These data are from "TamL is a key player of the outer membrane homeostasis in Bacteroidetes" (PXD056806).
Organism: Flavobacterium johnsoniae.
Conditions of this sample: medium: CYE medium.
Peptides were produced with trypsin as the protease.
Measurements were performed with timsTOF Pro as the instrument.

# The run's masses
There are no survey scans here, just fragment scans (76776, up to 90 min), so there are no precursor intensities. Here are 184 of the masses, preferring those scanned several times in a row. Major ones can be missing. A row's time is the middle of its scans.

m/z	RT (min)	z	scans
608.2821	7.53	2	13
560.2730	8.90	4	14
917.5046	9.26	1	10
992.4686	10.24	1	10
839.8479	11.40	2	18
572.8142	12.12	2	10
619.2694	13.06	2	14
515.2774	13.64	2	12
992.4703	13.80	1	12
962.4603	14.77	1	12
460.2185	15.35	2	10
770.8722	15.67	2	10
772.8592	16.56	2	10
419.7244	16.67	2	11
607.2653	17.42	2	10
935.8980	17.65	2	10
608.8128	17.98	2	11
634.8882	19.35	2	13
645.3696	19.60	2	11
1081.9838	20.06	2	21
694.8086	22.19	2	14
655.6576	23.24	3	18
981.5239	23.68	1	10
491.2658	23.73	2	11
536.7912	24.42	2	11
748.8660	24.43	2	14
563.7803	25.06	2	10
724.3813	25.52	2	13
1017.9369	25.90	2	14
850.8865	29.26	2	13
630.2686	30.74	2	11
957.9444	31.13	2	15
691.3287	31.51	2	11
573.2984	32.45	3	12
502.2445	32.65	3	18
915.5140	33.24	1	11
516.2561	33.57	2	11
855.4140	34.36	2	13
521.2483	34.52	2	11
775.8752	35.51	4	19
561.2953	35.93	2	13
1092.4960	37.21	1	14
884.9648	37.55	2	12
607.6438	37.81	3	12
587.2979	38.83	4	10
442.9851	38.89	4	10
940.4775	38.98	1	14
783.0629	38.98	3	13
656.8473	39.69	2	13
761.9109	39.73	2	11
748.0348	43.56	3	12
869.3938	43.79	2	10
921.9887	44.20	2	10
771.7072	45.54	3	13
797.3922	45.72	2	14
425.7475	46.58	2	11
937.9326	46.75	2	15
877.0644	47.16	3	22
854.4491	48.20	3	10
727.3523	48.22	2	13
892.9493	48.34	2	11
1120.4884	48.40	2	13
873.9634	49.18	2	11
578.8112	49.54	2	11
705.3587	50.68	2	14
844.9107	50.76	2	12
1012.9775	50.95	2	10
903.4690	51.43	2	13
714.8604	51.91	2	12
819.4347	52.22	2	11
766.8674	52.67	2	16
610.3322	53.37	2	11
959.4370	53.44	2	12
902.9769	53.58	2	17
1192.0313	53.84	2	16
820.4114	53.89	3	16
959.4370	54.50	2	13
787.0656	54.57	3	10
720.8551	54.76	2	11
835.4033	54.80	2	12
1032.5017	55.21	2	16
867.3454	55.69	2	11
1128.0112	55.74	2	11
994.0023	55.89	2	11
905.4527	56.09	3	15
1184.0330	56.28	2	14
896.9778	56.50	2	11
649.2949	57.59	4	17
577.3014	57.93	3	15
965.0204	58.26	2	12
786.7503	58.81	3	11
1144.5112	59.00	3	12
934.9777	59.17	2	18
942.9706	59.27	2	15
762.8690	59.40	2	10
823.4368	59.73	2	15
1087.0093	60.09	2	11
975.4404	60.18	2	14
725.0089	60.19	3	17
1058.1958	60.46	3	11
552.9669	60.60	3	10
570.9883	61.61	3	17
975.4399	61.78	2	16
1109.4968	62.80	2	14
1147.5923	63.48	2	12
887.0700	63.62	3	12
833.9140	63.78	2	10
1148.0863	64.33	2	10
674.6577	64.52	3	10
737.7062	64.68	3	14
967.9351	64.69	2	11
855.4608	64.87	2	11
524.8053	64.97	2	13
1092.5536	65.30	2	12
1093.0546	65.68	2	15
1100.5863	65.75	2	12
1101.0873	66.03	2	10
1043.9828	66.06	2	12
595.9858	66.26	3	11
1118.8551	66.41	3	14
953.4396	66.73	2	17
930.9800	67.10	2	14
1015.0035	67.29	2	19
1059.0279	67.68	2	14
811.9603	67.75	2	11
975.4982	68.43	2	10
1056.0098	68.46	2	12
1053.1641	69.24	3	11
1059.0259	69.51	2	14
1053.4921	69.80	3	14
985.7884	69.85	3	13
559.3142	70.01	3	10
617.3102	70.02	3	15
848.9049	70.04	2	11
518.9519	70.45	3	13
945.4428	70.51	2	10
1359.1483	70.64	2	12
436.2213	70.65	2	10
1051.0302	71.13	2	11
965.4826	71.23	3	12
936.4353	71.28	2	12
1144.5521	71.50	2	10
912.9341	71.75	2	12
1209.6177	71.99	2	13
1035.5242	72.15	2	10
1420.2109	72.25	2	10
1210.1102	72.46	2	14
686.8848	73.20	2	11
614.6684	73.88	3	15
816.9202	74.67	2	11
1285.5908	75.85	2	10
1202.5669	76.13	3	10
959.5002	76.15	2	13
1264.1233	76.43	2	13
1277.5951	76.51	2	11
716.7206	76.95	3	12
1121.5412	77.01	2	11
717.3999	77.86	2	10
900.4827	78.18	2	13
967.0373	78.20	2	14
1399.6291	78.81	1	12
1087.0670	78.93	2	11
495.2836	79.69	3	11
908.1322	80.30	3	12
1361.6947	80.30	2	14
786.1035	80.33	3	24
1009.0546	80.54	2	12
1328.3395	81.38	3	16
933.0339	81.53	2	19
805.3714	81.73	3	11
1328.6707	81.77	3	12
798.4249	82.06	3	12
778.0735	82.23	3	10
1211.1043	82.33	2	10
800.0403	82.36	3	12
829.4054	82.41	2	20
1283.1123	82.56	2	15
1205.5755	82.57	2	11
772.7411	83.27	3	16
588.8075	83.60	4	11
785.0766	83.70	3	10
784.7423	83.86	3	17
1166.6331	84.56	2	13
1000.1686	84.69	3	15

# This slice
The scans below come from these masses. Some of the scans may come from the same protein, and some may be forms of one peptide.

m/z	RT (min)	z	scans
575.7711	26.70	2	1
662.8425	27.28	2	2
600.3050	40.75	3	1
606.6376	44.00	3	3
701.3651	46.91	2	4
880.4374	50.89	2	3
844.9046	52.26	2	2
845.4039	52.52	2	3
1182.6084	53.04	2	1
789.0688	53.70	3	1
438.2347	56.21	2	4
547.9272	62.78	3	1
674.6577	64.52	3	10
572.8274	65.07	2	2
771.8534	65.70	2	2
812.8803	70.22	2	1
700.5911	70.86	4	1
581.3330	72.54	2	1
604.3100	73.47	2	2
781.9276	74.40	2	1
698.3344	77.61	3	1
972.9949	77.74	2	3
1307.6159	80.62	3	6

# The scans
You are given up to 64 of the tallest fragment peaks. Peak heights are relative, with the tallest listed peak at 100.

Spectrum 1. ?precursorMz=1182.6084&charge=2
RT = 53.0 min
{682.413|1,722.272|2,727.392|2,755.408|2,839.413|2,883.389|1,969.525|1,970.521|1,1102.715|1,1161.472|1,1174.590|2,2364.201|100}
Peak identities:
755.408 → b_7
969.525 → b_9
2364.201 → parent
970.521 → b_9 isotope
Peptide matches:
#1 LLQADDVITNNGKTVNGVDYSK [0.60]
Protein: SusC-like TonB-dependent receptor (Fjoh_4814, A5FAF5), if the peptide is right

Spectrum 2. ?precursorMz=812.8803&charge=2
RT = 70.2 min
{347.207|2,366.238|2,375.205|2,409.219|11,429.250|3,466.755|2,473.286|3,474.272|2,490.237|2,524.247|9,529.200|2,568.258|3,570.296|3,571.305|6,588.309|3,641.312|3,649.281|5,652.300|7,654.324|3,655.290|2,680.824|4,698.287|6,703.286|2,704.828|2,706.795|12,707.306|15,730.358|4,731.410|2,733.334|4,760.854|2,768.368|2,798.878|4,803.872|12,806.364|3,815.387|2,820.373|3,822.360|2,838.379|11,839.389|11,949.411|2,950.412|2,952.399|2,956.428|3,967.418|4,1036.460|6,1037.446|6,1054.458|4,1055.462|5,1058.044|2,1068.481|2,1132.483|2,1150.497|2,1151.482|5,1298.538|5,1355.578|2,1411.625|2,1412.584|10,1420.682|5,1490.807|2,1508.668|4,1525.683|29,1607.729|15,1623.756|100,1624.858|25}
Peak identities: nothing assigned
Peptide matches: unidentified

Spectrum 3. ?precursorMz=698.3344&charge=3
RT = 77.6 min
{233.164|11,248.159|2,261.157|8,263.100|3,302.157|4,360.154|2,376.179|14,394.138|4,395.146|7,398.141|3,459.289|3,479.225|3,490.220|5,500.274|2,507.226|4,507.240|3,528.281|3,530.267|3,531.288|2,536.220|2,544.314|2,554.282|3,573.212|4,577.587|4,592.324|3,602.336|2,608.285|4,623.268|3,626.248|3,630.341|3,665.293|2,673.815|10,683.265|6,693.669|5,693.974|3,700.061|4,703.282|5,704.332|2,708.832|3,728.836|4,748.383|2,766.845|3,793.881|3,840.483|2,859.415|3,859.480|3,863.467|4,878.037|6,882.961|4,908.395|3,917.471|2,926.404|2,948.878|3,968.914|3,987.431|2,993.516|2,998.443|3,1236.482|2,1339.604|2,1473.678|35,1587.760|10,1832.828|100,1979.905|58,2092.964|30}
Peak identities:
248.159 → y_2
708.832 → y_11^2+
1473.678 → y_12
793.881 → y_13^2+
859.415 → y_14^2+
1832.828 → y_15
1979.905 → y_16
261.157 → b_2
507.226 → b_4
748.383 → b_7
728.836 → y_12-NH3^2+
908.395 → y_15-NH3^2+
233.164 → a_2
Peptide matches:
#1 IFDMLGASFDWYQRDTK [0.99]
Protein: SusC-like TonB-dependent receptor (Fjoh_4814, A5FAF5)

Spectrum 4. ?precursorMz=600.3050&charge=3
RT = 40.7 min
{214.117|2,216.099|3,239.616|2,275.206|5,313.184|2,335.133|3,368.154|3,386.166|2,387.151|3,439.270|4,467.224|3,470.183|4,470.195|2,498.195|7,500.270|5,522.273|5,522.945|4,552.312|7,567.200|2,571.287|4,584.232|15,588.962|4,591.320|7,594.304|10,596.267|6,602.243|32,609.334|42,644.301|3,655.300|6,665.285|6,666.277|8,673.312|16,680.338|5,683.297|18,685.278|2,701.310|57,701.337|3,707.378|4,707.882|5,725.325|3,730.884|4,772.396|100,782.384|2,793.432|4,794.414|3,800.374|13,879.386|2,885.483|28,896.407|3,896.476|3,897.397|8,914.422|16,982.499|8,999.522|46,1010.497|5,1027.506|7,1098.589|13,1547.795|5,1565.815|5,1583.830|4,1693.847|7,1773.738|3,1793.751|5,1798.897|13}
Peak identities:
275.206 → y_2
552.312 → y_4
609.334 → y_5
772.396 → y_6
885.483 → y_7
999.522 → y_8
500.270 → y_8^2+
1098.589 → y_9
602.243 → b_6
701.310 → b_7
800.374 → b_8
914.422 → b_9
1027.506 → b_10
982.499 → y_8-NH3
1565.815 → y_14-NH3
1693.847 → y_15-H2O
387.151 → b_4-H2O
470.183 → b_5-H2O
584.232 → b_6-H2O
683.297 → b_7-H2O
896.407 → b_9-H2O
897.397 → b_9-NH3
673.312 → a_7
594.304 → parent-H2O^3+
1798.897 → parent
214.117 → internal NV
313.184 → internal NVV
335.133 → internal YGN
386.166 → internal STT(-18.01)N
498.195 → internal YGNY
Peptide matches:
#1 SESTT(-18.01)NVVNIYGNYKK [0.25]
#2 SEST(-18.01)TNVVNIYGNYKK [0.20]
#3 SES(-18.01)TTNVVNIYGNYKK [0.15]
#4 S(-18.01)ESTTNVVNIYGNYKK [0.15]
The doubt is over which residue is modified.
Protein: SusC-like TonB-dependent receptor (Fjoh_4814, A5FAF5), if the peptide is right

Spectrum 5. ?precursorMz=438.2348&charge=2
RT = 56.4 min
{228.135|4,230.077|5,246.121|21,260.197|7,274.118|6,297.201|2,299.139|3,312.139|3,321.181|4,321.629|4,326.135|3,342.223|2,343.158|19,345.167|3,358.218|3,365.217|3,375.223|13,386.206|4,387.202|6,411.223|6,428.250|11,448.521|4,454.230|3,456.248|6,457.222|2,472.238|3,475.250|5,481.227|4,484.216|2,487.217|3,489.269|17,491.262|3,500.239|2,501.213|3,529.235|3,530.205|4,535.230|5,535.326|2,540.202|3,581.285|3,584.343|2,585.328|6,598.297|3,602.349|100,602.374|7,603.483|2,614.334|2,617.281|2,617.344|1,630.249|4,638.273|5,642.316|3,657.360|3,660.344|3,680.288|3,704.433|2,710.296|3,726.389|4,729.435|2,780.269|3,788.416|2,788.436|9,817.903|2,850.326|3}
Peak identities:
260.197 → y_2
375.223 → y_3
489.269 → y_4
602.349 → y_5
788.436 → y_6
274.118 → b_2
387.202 → b_3
472.238 → y_4-NH3
584.343 → y_5-H2O
585.328 → y_5-NH3
386.206 → y_6-NH3^2+
484.216 → b_4-NH3
246.121 → a_2
228.135 → internal LN
230.077 → internal ND
343.158 → internal LND
529.235 → internal WLND
Peptide matches:
#1 SWLNDLK [0.99]
Protein: SusC-like TonB-dependent receptor (Fjoh_4814, A5FAF5)

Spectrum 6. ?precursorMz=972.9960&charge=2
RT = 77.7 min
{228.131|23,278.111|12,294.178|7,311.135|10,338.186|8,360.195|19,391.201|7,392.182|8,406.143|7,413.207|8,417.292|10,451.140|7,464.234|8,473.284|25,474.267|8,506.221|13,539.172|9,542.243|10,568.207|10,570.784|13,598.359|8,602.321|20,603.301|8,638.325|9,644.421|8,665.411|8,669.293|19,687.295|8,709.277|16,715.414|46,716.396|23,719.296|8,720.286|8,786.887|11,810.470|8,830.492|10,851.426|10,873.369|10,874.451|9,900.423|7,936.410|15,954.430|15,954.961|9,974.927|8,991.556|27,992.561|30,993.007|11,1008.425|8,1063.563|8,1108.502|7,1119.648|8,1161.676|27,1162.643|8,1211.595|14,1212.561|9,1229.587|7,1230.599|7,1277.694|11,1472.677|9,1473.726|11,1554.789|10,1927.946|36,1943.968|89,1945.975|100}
Peak identities:
360.195 → y_3
473.284 → y_4
602.321 → y_5
715.414 → y_6
991.556 → y_8
1161.676 → y_10
1554.789 → y_13
228.131 → b_2
391.201 → b_3
506.221 → b_4
669.293 → b_5
954.430 → b_8
1472.677 → b_12
810.470 → y_7-H2O
936.410 → b_8-H2O
1212.561 → b_10-H2O
992.561 → y_8 isotope
Peptide matches:
#1 LNYDYN(+0.98)GIYLLELNAR [0.80]
#2 LNYDYNGIYLLELNAR picked at isotope +1 [0.15]
A deamidated peptide is hard to tell from a heavier isotope of the unmodified one.
Protein: SusC-like TonB-dependent receptor (Fjoh_4814, A5FAF5)

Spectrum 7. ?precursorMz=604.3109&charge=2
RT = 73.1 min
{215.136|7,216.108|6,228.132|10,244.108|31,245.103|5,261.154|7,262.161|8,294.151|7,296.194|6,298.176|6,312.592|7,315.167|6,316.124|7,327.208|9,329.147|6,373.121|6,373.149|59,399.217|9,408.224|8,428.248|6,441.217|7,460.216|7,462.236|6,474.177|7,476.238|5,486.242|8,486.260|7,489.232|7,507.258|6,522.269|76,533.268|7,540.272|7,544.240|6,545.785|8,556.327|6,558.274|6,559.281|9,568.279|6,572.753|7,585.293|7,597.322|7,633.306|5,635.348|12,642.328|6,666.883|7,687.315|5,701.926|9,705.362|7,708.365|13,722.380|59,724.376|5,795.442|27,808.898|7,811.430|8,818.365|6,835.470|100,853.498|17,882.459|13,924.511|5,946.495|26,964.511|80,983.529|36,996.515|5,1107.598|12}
Peak identities:
261.154 → y_2
408.224 → y_3
522.269 → y_4
635.348 → y_5
722.380 → y_6
835.470 → y_7
964.511 → y_8
244.108 → b_2
373.149 → b_3
486.242 → b_4
705.362 → y_6-NH3
946.495 → y_8-H2O
315.167 → internal SLN
428.248 → internal LSLN
462.236 → internal SLNF
Peptide matches:
#1 GWELSLNFNK [0.99]
Protein: SusC-like TonB-dependent receptor (Fjoh_4814, A5FAF5)

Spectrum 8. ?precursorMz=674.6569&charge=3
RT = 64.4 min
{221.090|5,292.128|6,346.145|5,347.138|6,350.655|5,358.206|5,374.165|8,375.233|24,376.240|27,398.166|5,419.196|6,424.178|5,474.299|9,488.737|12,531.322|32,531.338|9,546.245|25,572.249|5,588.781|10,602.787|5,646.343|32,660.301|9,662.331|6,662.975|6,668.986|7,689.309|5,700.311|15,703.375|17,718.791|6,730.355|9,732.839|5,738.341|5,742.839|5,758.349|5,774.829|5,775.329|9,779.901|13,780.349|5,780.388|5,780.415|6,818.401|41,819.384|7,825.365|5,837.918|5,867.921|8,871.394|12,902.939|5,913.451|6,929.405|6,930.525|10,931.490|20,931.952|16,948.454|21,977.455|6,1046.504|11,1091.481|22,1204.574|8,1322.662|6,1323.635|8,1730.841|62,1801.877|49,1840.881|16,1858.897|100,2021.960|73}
Peak identities:
375.233 → y_3
474.299 → y_4
531.322 → y_5
646.343 → y_6
703.375 → y_7
818.401 → y_8
931.490 → y_9
1046.504 → y_10
1322.662 → y_12
730.355 → y_13^2+
779.901 → y_14^2+
1730.841 → y_16
1801.877 → y_17
1858.897 → y_18
221.090 → b_2
292.128 → b_3
700.311 → b_7
350.655 → b_7^2+
488.737 → b_9^2+
1091.481 → b_10
546.245 → b_10^2+
1204.574 → b_11
602.787 → b_11^2+
660.301 → b_12^2+
774.829 → b_15^2+
358.206 → y_3-NH3
1840.881 → y_18-H2O
668.986 → parent-NH3^3+
2021.960 → parent
775.329 → b_15^2+ isotope
Peptide matches:
#1 YGAGDVHYLDLDGDGVISR [0.99]
Protein: SusC-like TonB-dependent receptor (Fjoh_4814, A5FAF5)

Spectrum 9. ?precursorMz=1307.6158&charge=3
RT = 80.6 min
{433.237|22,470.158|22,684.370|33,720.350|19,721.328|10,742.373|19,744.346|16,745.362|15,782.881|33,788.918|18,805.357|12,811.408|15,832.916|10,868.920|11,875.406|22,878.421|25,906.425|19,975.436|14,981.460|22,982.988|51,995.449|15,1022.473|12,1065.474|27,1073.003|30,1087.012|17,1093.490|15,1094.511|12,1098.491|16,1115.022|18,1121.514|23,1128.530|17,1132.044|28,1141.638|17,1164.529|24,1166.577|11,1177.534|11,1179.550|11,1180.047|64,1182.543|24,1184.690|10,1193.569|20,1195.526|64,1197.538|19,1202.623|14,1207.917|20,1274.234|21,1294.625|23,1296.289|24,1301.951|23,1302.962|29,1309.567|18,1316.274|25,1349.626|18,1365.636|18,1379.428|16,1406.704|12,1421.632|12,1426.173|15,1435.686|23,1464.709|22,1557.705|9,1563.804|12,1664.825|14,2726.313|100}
Peak identities:
433.237 → y_4
981.460 → y_9
1294.625 → y_12
1563.804 → y_15
1664.825 → y_16
832.916 → y_16^2+
982.988 → y_19^2+
2726.313 → y_26
1464.709 → y_28^2+
720.350 → b_6
906.425 → b_7
1195.526 → b_10
1164.529 → y_11-NH3
1132.044 → y_22-NH3^2+
975.436 → b_8-H2O
1177.534 → b_10-H2O
878.421 → a_7
1301.951 → parent-NH3^3+
Peptide matches:
#1 FLAWDSWSAMPYDATTIQTATPATLEAGNDYVAQSK [0.90]
Protein: SusC-like TonB-dependent receptor (Fjoh_4814, A5FAF5)

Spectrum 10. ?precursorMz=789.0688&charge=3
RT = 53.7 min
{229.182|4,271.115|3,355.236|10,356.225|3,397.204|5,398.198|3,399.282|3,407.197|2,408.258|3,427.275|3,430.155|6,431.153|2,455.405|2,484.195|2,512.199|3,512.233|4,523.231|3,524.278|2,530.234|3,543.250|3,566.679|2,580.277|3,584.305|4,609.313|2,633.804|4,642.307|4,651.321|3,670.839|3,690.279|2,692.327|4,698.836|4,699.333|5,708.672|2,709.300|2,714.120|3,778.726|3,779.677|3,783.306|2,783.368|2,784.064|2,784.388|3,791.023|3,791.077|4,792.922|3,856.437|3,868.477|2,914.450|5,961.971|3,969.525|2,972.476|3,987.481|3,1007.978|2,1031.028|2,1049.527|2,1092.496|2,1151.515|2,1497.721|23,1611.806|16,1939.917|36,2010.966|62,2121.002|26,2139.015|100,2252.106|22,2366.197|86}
Peak identities:
397.204 → y_3
512.233 → y_4
584.305 → y_11^2+
698.836 → y_13^2+
1497.721 → y_14
1939.917 → y_18
2010.966 → y_19
2139.015 → y_20
2252.106 → y_21
355.236 → b_3
868.477 → b_8
969.525 → b_9
2121.002 → y_20-H2O
408.258 → b_4-H2O
524.278 → b_5-NH3
430.155 → internal QADD
699.333 → y_13^2+ isotope
Peptide matches:
#1 LLQADDVITNN(+0.98)GKTVNGVDYSK [0.75]
#2 LLQADDVITN(+0.98)NGKTVNGVDYSK [0.10]
The doubt is over which residue is modified.
Protein: SusC-like TonB-dependent receptor (Fjoh_4814, A5FAF5)

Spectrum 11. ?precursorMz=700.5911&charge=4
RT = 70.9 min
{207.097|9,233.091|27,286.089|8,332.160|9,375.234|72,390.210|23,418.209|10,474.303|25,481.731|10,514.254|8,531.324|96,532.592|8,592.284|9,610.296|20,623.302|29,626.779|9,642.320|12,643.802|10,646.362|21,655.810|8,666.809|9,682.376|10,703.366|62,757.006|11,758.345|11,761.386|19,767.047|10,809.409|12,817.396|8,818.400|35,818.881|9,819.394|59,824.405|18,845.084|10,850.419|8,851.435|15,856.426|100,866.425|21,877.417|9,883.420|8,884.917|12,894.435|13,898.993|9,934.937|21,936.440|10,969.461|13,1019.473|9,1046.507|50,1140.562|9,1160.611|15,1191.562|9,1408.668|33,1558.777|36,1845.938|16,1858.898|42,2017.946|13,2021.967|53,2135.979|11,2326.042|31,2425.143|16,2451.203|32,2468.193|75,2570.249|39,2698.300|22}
Compared with scan 8, the neutral mass is about 777.39 Da heavier. The peaks in common include that scan's y_3, y_4, y_5, y_7, y_8, y_10 and y_18. Shifted by that mass, divided by the ion's charge: scan 8's b_9^2+ to 877.417 (b_16^2+ here), b_10^2+ to 934.937 (b_17^2+ here).
Peak identities:
375.234 → y_3
474.303 → y_4
531.324 → y_5
646.362 → y_6
703.366 → y_7
818.400 → y_8
1046.507 → y_10
1558.777 → y_14
1858.898 → y_18
2021.967 → y_19
2468.193 → y_23
856.426 → y_24^3+
2698.300 → y_25
332.160 → b_3
877.417 → b_16^2+
934.937 → b_17^2+
757.006 → b_21^3+
2326.042 → b_22
2425.143 → b_23
1140.562 → y_21-NH3^2+
2451.203 → y_23-NH3
2135.979 → b_20-H2O
418.209 → internal VGNF
Peptide matches:
#1 TMVGNFKYGAGDVHYLDLDGDGVISR [0.98]
Protein: SusC-like TonB-dependent receptor (Fjoh_4814, A5FAF5)

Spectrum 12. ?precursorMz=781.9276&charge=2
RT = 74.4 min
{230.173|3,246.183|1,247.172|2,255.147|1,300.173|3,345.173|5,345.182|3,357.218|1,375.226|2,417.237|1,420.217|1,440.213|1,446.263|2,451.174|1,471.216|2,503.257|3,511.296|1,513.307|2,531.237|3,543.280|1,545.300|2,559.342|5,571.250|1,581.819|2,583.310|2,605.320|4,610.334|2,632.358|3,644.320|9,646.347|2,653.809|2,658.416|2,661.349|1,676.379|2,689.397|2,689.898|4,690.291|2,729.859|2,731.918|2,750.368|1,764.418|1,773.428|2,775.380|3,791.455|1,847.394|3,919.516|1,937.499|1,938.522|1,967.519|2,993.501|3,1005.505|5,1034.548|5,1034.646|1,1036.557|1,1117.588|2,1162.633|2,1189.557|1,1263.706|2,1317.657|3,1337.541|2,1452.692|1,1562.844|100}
Peak identities:
246.183 → y_2
375.226 → y_3
446.263 → y_4
559.342 → y_5
658.416 → y_6
919.516 → y_8
1034.548 → y_9
1162.633 → y_10
581.819 → y_10^2+
1263.706 → y_11
632.358 → y_11^2+
644.320 → b_6
1117.588 → b_10
1317.657 → b_12
357.218 → y_3-H2O
511.296 → b_5-H2O
1562.844 → parent
Peptide matches:
#1 ADITKDFNVIAEVK [0.99]
Protein: SusC-like TonB-dependent receptor (Fjoh_4814, A5FAF5)

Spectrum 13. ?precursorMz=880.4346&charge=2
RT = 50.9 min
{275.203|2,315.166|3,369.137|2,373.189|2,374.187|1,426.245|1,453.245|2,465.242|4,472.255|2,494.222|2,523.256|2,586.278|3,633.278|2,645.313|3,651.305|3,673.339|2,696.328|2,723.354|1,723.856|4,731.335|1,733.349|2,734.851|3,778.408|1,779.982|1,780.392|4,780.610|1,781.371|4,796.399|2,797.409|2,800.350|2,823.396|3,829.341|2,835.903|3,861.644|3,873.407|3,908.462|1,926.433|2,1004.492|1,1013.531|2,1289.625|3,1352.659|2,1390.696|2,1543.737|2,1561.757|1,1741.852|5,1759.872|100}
Peak identities:
465.242 → y_4
796.399 → y_7
1289.625 → y_11
645.313 → y_11^2+
723.354 → y_13^2+
780.392 → y_14^2+
315.166 → b_3
586.278 → b_6
1352.659 → b_13
453.245 → b_5-H2O
731.335 → b_7-H2O
1759.872 → parent
797.409 → y_7 isotope
Peptide matches:
#1 TVNGVDYSKTMVGNFK [0.90]
Protein: SusC-like TonB-dependent receptor (Fjoh_4814, A5FAF5)

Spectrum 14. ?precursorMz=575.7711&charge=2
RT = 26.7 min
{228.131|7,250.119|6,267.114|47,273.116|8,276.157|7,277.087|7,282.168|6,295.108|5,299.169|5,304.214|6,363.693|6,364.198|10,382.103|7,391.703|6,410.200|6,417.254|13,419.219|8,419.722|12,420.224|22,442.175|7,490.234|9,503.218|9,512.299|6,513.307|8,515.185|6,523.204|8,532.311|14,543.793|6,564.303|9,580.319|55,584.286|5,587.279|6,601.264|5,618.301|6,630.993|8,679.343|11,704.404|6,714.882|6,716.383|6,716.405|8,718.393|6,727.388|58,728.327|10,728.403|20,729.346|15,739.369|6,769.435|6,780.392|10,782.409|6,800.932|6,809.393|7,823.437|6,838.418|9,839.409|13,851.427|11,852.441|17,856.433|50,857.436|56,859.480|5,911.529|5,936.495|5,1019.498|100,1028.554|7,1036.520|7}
Peak identities:
417.254 → y_3
580.319 → y_4
727.388 → y_5
364.198 → y_5^2+
856.433 → y_6
1019.498 → y_7
295.108 → b_2
838.418 → y_6-H2O
839.409 → y_6-NH3
419.722 → y_6-H2O^2+
267.114 → a_2
Peptide matches:
#1 MYEFYNRK [0.99]
Protein: SusC-like TonB-dependent receptor (Fjoh_4814, A5FAF5)

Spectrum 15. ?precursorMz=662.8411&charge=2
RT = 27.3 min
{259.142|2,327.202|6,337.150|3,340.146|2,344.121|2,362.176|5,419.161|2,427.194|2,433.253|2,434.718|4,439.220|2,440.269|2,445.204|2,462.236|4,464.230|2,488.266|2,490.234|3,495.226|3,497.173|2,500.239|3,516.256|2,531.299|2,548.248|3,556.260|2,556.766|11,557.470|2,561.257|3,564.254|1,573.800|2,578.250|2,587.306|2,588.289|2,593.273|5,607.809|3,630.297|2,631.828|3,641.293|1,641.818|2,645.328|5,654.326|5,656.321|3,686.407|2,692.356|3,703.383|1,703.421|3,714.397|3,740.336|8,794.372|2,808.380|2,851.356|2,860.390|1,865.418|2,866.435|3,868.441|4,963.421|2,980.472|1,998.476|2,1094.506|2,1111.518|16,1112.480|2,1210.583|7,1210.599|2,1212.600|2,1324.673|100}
Peak identities:
462.236 → y_4
593.273 → y_5
740.336 → y_6
868.441 → y_7
434.718 → y_7^2+
1111.518 → y_9
556.260 → y_9^2+
1210.583 → y_10
327.202 → b_3
259.142 → y_2-NH3
445.204 → y_4-NH3
490.234 → y_8-H2O^2+
1094.506 → y_9-NH3
439.220 → b_4-NH3
516.256 → b_9-NH3^2+
419.161 → internal MEGT
556.766 → y_9^2+ isotope
Peptide matches:
#1 IVNEKFMEGTR picked at isotope +1 [0.99]
Protein: SusC-like TonB-dependent receptor (Fjoh_4814, A5FAF5)

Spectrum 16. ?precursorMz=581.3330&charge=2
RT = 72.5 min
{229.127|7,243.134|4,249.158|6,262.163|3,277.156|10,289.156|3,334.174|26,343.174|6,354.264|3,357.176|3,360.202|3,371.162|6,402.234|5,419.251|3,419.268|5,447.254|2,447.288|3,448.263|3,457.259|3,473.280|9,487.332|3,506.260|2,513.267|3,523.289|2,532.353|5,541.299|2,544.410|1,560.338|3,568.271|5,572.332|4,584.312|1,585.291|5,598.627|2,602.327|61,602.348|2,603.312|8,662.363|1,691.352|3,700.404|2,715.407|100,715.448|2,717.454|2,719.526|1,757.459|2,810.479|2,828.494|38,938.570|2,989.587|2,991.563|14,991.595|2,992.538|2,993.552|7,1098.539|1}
Peak identities:
360.202 → y_3
473.280 → y_4
602.327 → y_5
715.407 → y_6
828.494 → y_7
991.563 → y_8
334.174 → b_3
447.254 → b_4
560.338 → b_5
229.127 → y_2-NH3
343.174 → y_3-NH3
584.312 → y_5-H2O
585.291 → y_5-NH3
810.479 → y_7-H2O
572.332 → parent-H2O^2+
243.134 → internal LE
249.158 → internal IY-CO
277.156 → internal IY
357.176 → internal ELN
Peptide matches:
#1 GIYLLELNAR [0.99]
Protein: SusC-like TonB-dependent receptor (Fjoh_4814, A5FAF5)

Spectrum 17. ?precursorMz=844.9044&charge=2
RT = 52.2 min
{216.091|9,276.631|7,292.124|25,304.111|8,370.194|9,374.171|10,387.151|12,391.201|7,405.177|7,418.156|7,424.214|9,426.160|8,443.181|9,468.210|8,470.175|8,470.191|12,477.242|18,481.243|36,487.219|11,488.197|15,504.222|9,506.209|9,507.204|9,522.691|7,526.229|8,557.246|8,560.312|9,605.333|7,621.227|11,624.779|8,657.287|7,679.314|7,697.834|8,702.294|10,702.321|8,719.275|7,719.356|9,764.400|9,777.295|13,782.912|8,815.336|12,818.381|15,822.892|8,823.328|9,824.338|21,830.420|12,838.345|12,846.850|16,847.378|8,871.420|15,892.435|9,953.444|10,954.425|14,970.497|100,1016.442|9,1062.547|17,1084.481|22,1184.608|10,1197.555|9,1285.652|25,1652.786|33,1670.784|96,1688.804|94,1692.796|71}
Peak identities:
424.214 → y_3
481.243 → y_4
871.420 → y_7
970.497 → y_8
304.111 → b_3
506.209 → b_5
818.381 → b_8
477.242 → y_8-NH3^2+
387.151 → b_4-H2O
488.197 → b_5-H2O
702.294 → b_7-NH3
1688.804 → parent
Peptide matches:
#1 SESTTNVVNIYGNYK [0.90]
Protein: SusC-like TonB-dependent receptor (Fjoh_4814, A5FAF5)

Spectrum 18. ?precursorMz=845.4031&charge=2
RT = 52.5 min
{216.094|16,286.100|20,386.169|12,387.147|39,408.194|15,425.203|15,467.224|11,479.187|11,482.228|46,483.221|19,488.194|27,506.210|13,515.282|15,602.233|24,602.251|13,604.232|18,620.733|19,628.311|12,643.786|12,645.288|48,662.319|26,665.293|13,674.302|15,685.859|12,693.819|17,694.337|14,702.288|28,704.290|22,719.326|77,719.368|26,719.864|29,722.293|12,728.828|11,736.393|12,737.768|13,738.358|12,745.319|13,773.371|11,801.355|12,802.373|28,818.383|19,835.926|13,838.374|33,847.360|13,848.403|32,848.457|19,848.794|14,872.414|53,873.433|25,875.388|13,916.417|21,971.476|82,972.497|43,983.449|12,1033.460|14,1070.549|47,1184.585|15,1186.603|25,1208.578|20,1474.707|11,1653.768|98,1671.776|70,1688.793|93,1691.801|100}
Compared with scan 17, this peptide measures about 1.00 Da heavier. Shared peaks include scan 17's b_5 and b_8. Moved by the same mass: scan 17's y_3 to 425.203, y_7 to 872.414, y_8 to 971.476.
Peak identities:
425.203 → y_3
482.228 → y_4
645.288 → y_5
872.414 → y_7
971.476 → y_8
1070.549 → y_9
1184.585 → y_10
506.210 → b_5
719.326 → b_7
818.383 → b_8
1208.578 → b_11
286.100 → b_3-H2O
387.147 → b_4-H2O
488.194 → b_5-H2O
602.233 → b_6-H2O
702.288 → b_7-NH3
801.355 → b_8-NH3
Peptide matches:
#1 SESTTNVVNIYGN(+0.98)YK [0.65]
Protein: SusC-like TonB-dependent receptor (Fjoh_4814, A5FAF5), if the peptide is right

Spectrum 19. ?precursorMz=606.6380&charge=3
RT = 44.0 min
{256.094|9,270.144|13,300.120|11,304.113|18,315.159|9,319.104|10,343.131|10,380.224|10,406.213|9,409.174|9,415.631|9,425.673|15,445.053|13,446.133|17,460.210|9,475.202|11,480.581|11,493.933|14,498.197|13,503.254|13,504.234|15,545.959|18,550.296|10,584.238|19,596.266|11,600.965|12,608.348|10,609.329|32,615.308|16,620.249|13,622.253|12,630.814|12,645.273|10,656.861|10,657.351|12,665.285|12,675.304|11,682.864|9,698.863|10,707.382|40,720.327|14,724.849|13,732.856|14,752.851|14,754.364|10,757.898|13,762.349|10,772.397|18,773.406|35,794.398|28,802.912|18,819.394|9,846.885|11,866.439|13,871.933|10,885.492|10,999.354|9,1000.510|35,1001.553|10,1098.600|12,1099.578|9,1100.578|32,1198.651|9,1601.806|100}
Compared with scan 17, the neutral mass is about 129.10 Da heavier. The peaks in common include that scan's b_3. Shifted by that mass: that scan's y_7 to 1000.510 (y_8 here), y_8 to 1099.578 (y_9 here).
Peak identities:
609.329 → y_5
772.397 → y_6
885.492 → y_7
1000.510 → y_8
1099.578 → y_9
550.296 → y_9^2+
1198.651 → y_10
656.861 → y_11^2+
707.382 → y_12^2+
757.898 → y_13^2+
1601.806 → y_14
304.113 → b_3
620.249 → b_6
698.863 → y_12-NH3^2+
600.965 → parent-NH3^3+
498.197 → internal YGNY
Peptide matches:
#1 SESTTNVVN(+0.98)IYGNYKK [0.99]
Protein: SusC-like TonB-dependent receptor (Fjoh_4814, A5FAF5)

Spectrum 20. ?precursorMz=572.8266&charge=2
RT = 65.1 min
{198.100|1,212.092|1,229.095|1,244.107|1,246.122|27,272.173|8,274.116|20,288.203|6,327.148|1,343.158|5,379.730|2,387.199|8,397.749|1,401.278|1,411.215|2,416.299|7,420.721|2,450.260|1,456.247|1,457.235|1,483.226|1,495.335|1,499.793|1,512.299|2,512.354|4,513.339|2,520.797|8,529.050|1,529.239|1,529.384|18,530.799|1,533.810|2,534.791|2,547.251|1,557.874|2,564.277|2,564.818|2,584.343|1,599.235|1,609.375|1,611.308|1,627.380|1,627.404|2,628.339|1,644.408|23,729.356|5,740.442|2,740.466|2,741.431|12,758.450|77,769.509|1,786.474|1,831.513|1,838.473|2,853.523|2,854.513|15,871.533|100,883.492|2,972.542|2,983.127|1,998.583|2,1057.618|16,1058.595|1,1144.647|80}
Relative to scan 5, the neutral mass is about 269.18 Da heavier. Shared peaks include scan 5's b_2 and b_3. Moved by the same mass: scan 5's y_2 to 529.384 (y_4 here), y_3 to 644.408 (y_5 here), y_4 to 758.450 (y_6 here), y_5 to 871.533 (y_7 here), y_6 to 1057.618 (y_8 here).
Peak identities:
288.203 → y_2
416.299 → y_3
529.384 → y_4
644.408 → y_5
758.450 → y_6
379.730 → y_6^2+
871.533 → y_7
1057.618 → y_8
274.116 → b_2
387.199 → b_3
729.356 → b_6
512.354 → y_4-NH3
627.380 → y_5-NH3
740.442 → y_6-H2O
741.431 → y_6-NH3
853.523 → y_7-H2O
854.513 → y_7-NH3
520.797 → y_8-NH3^2+
420.721 → b_7-NH3^2+
246.122 → a_2
1144.647 → parent
456.247 → internal LNDL
529.239 → internal WLND
Peptide matches:
#1 SWLNDLKLR [0.99]
Protein: SusC-like TonB-dependent receptor (Fjoh_4814, A5FAF5)

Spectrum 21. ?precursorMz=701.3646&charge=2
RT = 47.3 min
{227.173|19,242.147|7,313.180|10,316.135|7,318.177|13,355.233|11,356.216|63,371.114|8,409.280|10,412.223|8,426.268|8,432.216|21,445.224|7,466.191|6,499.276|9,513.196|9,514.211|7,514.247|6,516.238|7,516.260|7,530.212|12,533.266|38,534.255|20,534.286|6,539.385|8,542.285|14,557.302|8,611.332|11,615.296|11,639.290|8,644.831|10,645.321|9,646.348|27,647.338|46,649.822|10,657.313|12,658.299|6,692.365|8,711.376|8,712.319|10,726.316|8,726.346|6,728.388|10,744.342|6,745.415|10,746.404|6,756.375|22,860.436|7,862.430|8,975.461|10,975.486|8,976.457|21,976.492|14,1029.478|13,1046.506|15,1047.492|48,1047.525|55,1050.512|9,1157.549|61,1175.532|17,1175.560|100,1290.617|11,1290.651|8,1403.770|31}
Peak identities:
318.177 → y_3
432.216 → y_4
533.266 → y_5
646.348 → y_6
745.415 → y_7
860.436 → y_8
975.486 → y_9
1046.506 → y_10
1175.560 → y_11
644.831 → y_12^2+
227.173 → b_2
356.216 → b_3
542.285 → b_5
657.313 → b_6
756.375 → b_7
516.238 → y_5-NH3
728.388 → y_7-NH3
1029.478 → y_10-NH3
1157.549 → y_11-H2O
639.290 → b_6-H2O
692.365 → parent-H2O^2+
Peptide matches:
#1 LLQ(+0.98)ADDVITNNGK [0.50]
Protein: SusC-like TonB-dependent receptor (Fjoh_4814, A5FAF5), if the peptide is right

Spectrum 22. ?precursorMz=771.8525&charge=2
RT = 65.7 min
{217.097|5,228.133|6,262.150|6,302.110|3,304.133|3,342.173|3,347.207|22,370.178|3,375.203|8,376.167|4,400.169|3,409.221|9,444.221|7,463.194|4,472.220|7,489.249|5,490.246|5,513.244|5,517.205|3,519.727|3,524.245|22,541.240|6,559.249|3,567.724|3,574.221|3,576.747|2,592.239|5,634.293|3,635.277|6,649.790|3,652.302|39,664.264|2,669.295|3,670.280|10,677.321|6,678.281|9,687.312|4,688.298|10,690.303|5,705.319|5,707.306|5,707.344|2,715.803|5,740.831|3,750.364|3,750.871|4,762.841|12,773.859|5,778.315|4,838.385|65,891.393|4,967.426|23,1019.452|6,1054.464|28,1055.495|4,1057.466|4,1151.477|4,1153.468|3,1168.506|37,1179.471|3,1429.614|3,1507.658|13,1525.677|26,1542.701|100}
Peak identities:
262.150 → y_2
409.221 → y_3
524.245 → y_4
652.302 → y_5
838.385 → y_6
967.426 → y_7
1054.464 → y_8
1168.506 → y_9
1429.614 → y_12
228.133 → b_3
375.203 → b_4
489.249 → b_5
705.319 → b_7
891.393 → b_8
1019.452 → b_9
634.293 → y_5-H2O
635.277 → y_5-NH3
1151.477 → y_9-NH3
678.281 → y_11-NH3^2+
472.220 → b_5-NH3
559.249 → b_6-NH3
687.312 → b_7-H2O
688.298 → b_7-NH3
347.207 → a_4
677.321 → a_7
762.841 → parent-H2O^2+
1542.701 → parent
517.205 → internal NSEW
Peptide matches:
#1 LGGFNSEWQDFSR [0.99]
Protein: SusC-like TonB-dependent receptor (Fjoh_4814, A5FAF5)

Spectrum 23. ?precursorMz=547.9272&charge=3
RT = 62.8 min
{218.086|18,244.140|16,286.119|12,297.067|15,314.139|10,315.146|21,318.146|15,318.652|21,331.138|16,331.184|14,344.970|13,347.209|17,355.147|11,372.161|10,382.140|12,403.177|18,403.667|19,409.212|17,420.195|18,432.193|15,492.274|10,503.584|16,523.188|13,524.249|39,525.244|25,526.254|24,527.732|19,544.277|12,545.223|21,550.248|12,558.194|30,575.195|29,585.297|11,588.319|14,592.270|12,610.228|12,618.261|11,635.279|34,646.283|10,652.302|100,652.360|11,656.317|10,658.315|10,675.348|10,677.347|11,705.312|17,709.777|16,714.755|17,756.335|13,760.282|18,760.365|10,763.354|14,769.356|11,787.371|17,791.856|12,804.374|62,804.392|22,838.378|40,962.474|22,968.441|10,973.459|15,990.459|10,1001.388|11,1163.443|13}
Compared with scan 22, this peptide measures about 99.07 Da heavier. Recurring here: that scan's y_3, y_4, y_5 and y_6. Moved by the same mass: that scan's b_5 to 588.319 (b_6 here), b_7 to 804.392 (b_8 here), b_8 to 990.459 (b_9 here).
Peak identities:
409.212 → y_3
524.249 → y_4
652.302 → y_5
838.378 → y_6
527.732 → y_8^2+
588.319 → b_6
675.348 → b_7
804.392 → b_8
990.459 → b_9
244.140 → y_2-H2O
635.279 → y_5-NH3
318.146 → y_5-NH3^2+
658.315 → b_7-NH3
787.371 → b_8-NH3
973.459 → b_9-NH3
962.474 → a_9
Peptide matches:
#1 VLGGFNSEWQDFSR [0.90]
Protein: SusC-like TonB-dependent receptor (Fjoh_4814, A5FAF5)

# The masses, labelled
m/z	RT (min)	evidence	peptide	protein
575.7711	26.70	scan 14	MYEFYNRK	SusC-like TonB-dependent receptor (A5FAF5)
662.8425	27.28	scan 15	IVNEKFMEGTR picked at isotope +1	SusC-like TonB-dependent receptor (A5FAF5)
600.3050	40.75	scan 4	SESTT(-18.01)NVVNIYGNYKK (only a guess)	SusC-like TonB-dependent receptor (A5FAF5), if the peptide is right
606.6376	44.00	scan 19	SESTTNVVN(+0.98)IYGNYKK	SusC-like TonB-dependent receptor (A5FAF5)
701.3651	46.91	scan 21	LLQ(+0.98)ADDVITNNGK (uncertain)	SusC-like TonB-dependent receptor (A5FAF5), if the peptide is right
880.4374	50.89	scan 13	TVNGVDYSKTMVGNFK	SusC-like TonB-dependent receptor (A5FAF5)
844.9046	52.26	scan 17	SESTTNVVNIYGNYK	SusC-like TonB-dependent receptor (A5FAF5)
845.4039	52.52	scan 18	SESTTNVVNIYGN(+0.98)YK (uncertain)	SusC-like TonB-dependent receptor (A5FAF5), if the peptide is right
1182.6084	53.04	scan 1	LLQADDVITNNGKTVNGVDYSK (uncertain)	SusC-like TonB-dependent receptor (A5FAF5), if the peptide is right
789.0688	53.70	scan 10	LLQADDVITNN(+0.98)GKTVNGVDYSK (site uncertain)	SusC-like TonB-dependent receptor (A5FAF5)
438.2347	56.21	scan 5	SWLNDLK	SusC-like TonB-dependent receptor (A5FAF5)
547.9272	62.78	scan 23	VLGGFNSEWQDFSR	SusC-like TonB-dependent receptor (A5FAF5)
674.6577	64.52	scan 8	YGAGDVHYLDLDGDGVISR	SusC-like TonB-dependent receptor (A5FAF5)
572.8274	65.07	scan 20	SWLNDLKLR	SusC-like TonB-dependent receptor (A5FAF5)
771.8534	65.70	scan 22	LGGFNSEWQDFSR	SusC-like TonB-dependent receptor (A5FAF5)
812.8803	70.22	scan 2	unlabelled	-
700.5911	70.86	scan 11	TMVGNFKYGAGDVHYLDLDGDGVISR	SusC-like TonB-dependent receptor (A5FAF5)
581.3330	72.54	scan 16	GIYLLELNAR	SusC-like TonB-dependent receptor (A5FAF5)
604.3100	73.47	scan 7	GWELSLNFNK	SusC-like TonB-dependent receptor (A5FAF5)
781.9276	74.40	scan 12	ADITKDFNVIAEVK	SusC-like TonB-dependent receptor (A5FAF5)
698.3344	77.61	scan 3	IFDMLGASFDWYQRDTK	SusC-like TonB-dependent receptor (A5FAF5)
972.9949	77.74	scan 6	LNYDYN(+0.98)GIYLLELNAR (uncertain)	SusC-like TonB-dependent receptor (A5FAF5)
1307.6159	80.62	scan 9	FLAWDSWSAMPYDATTIQTATPATLEAGNDYVAQSK	SusC-like TonB-dependent receptor (A5FAF5)

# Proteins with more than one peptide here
- Scans 3, 5, 6, 7, 8, 9, 10, 11, 12, 13, 14, 15, 16, 17, 19, 20, 22 and 23: 18 peptides of SusC-like TonB-dependent receptor (Fjoh_4814, A5FAF5). These scans cover residues 474-487, 489-496, 502-553, 562-575, 624-639, 664-683, 747-763, 792-801 and 859-906 of its 1095 residues. Scans 1, 4, 18 and 21 may belong here too.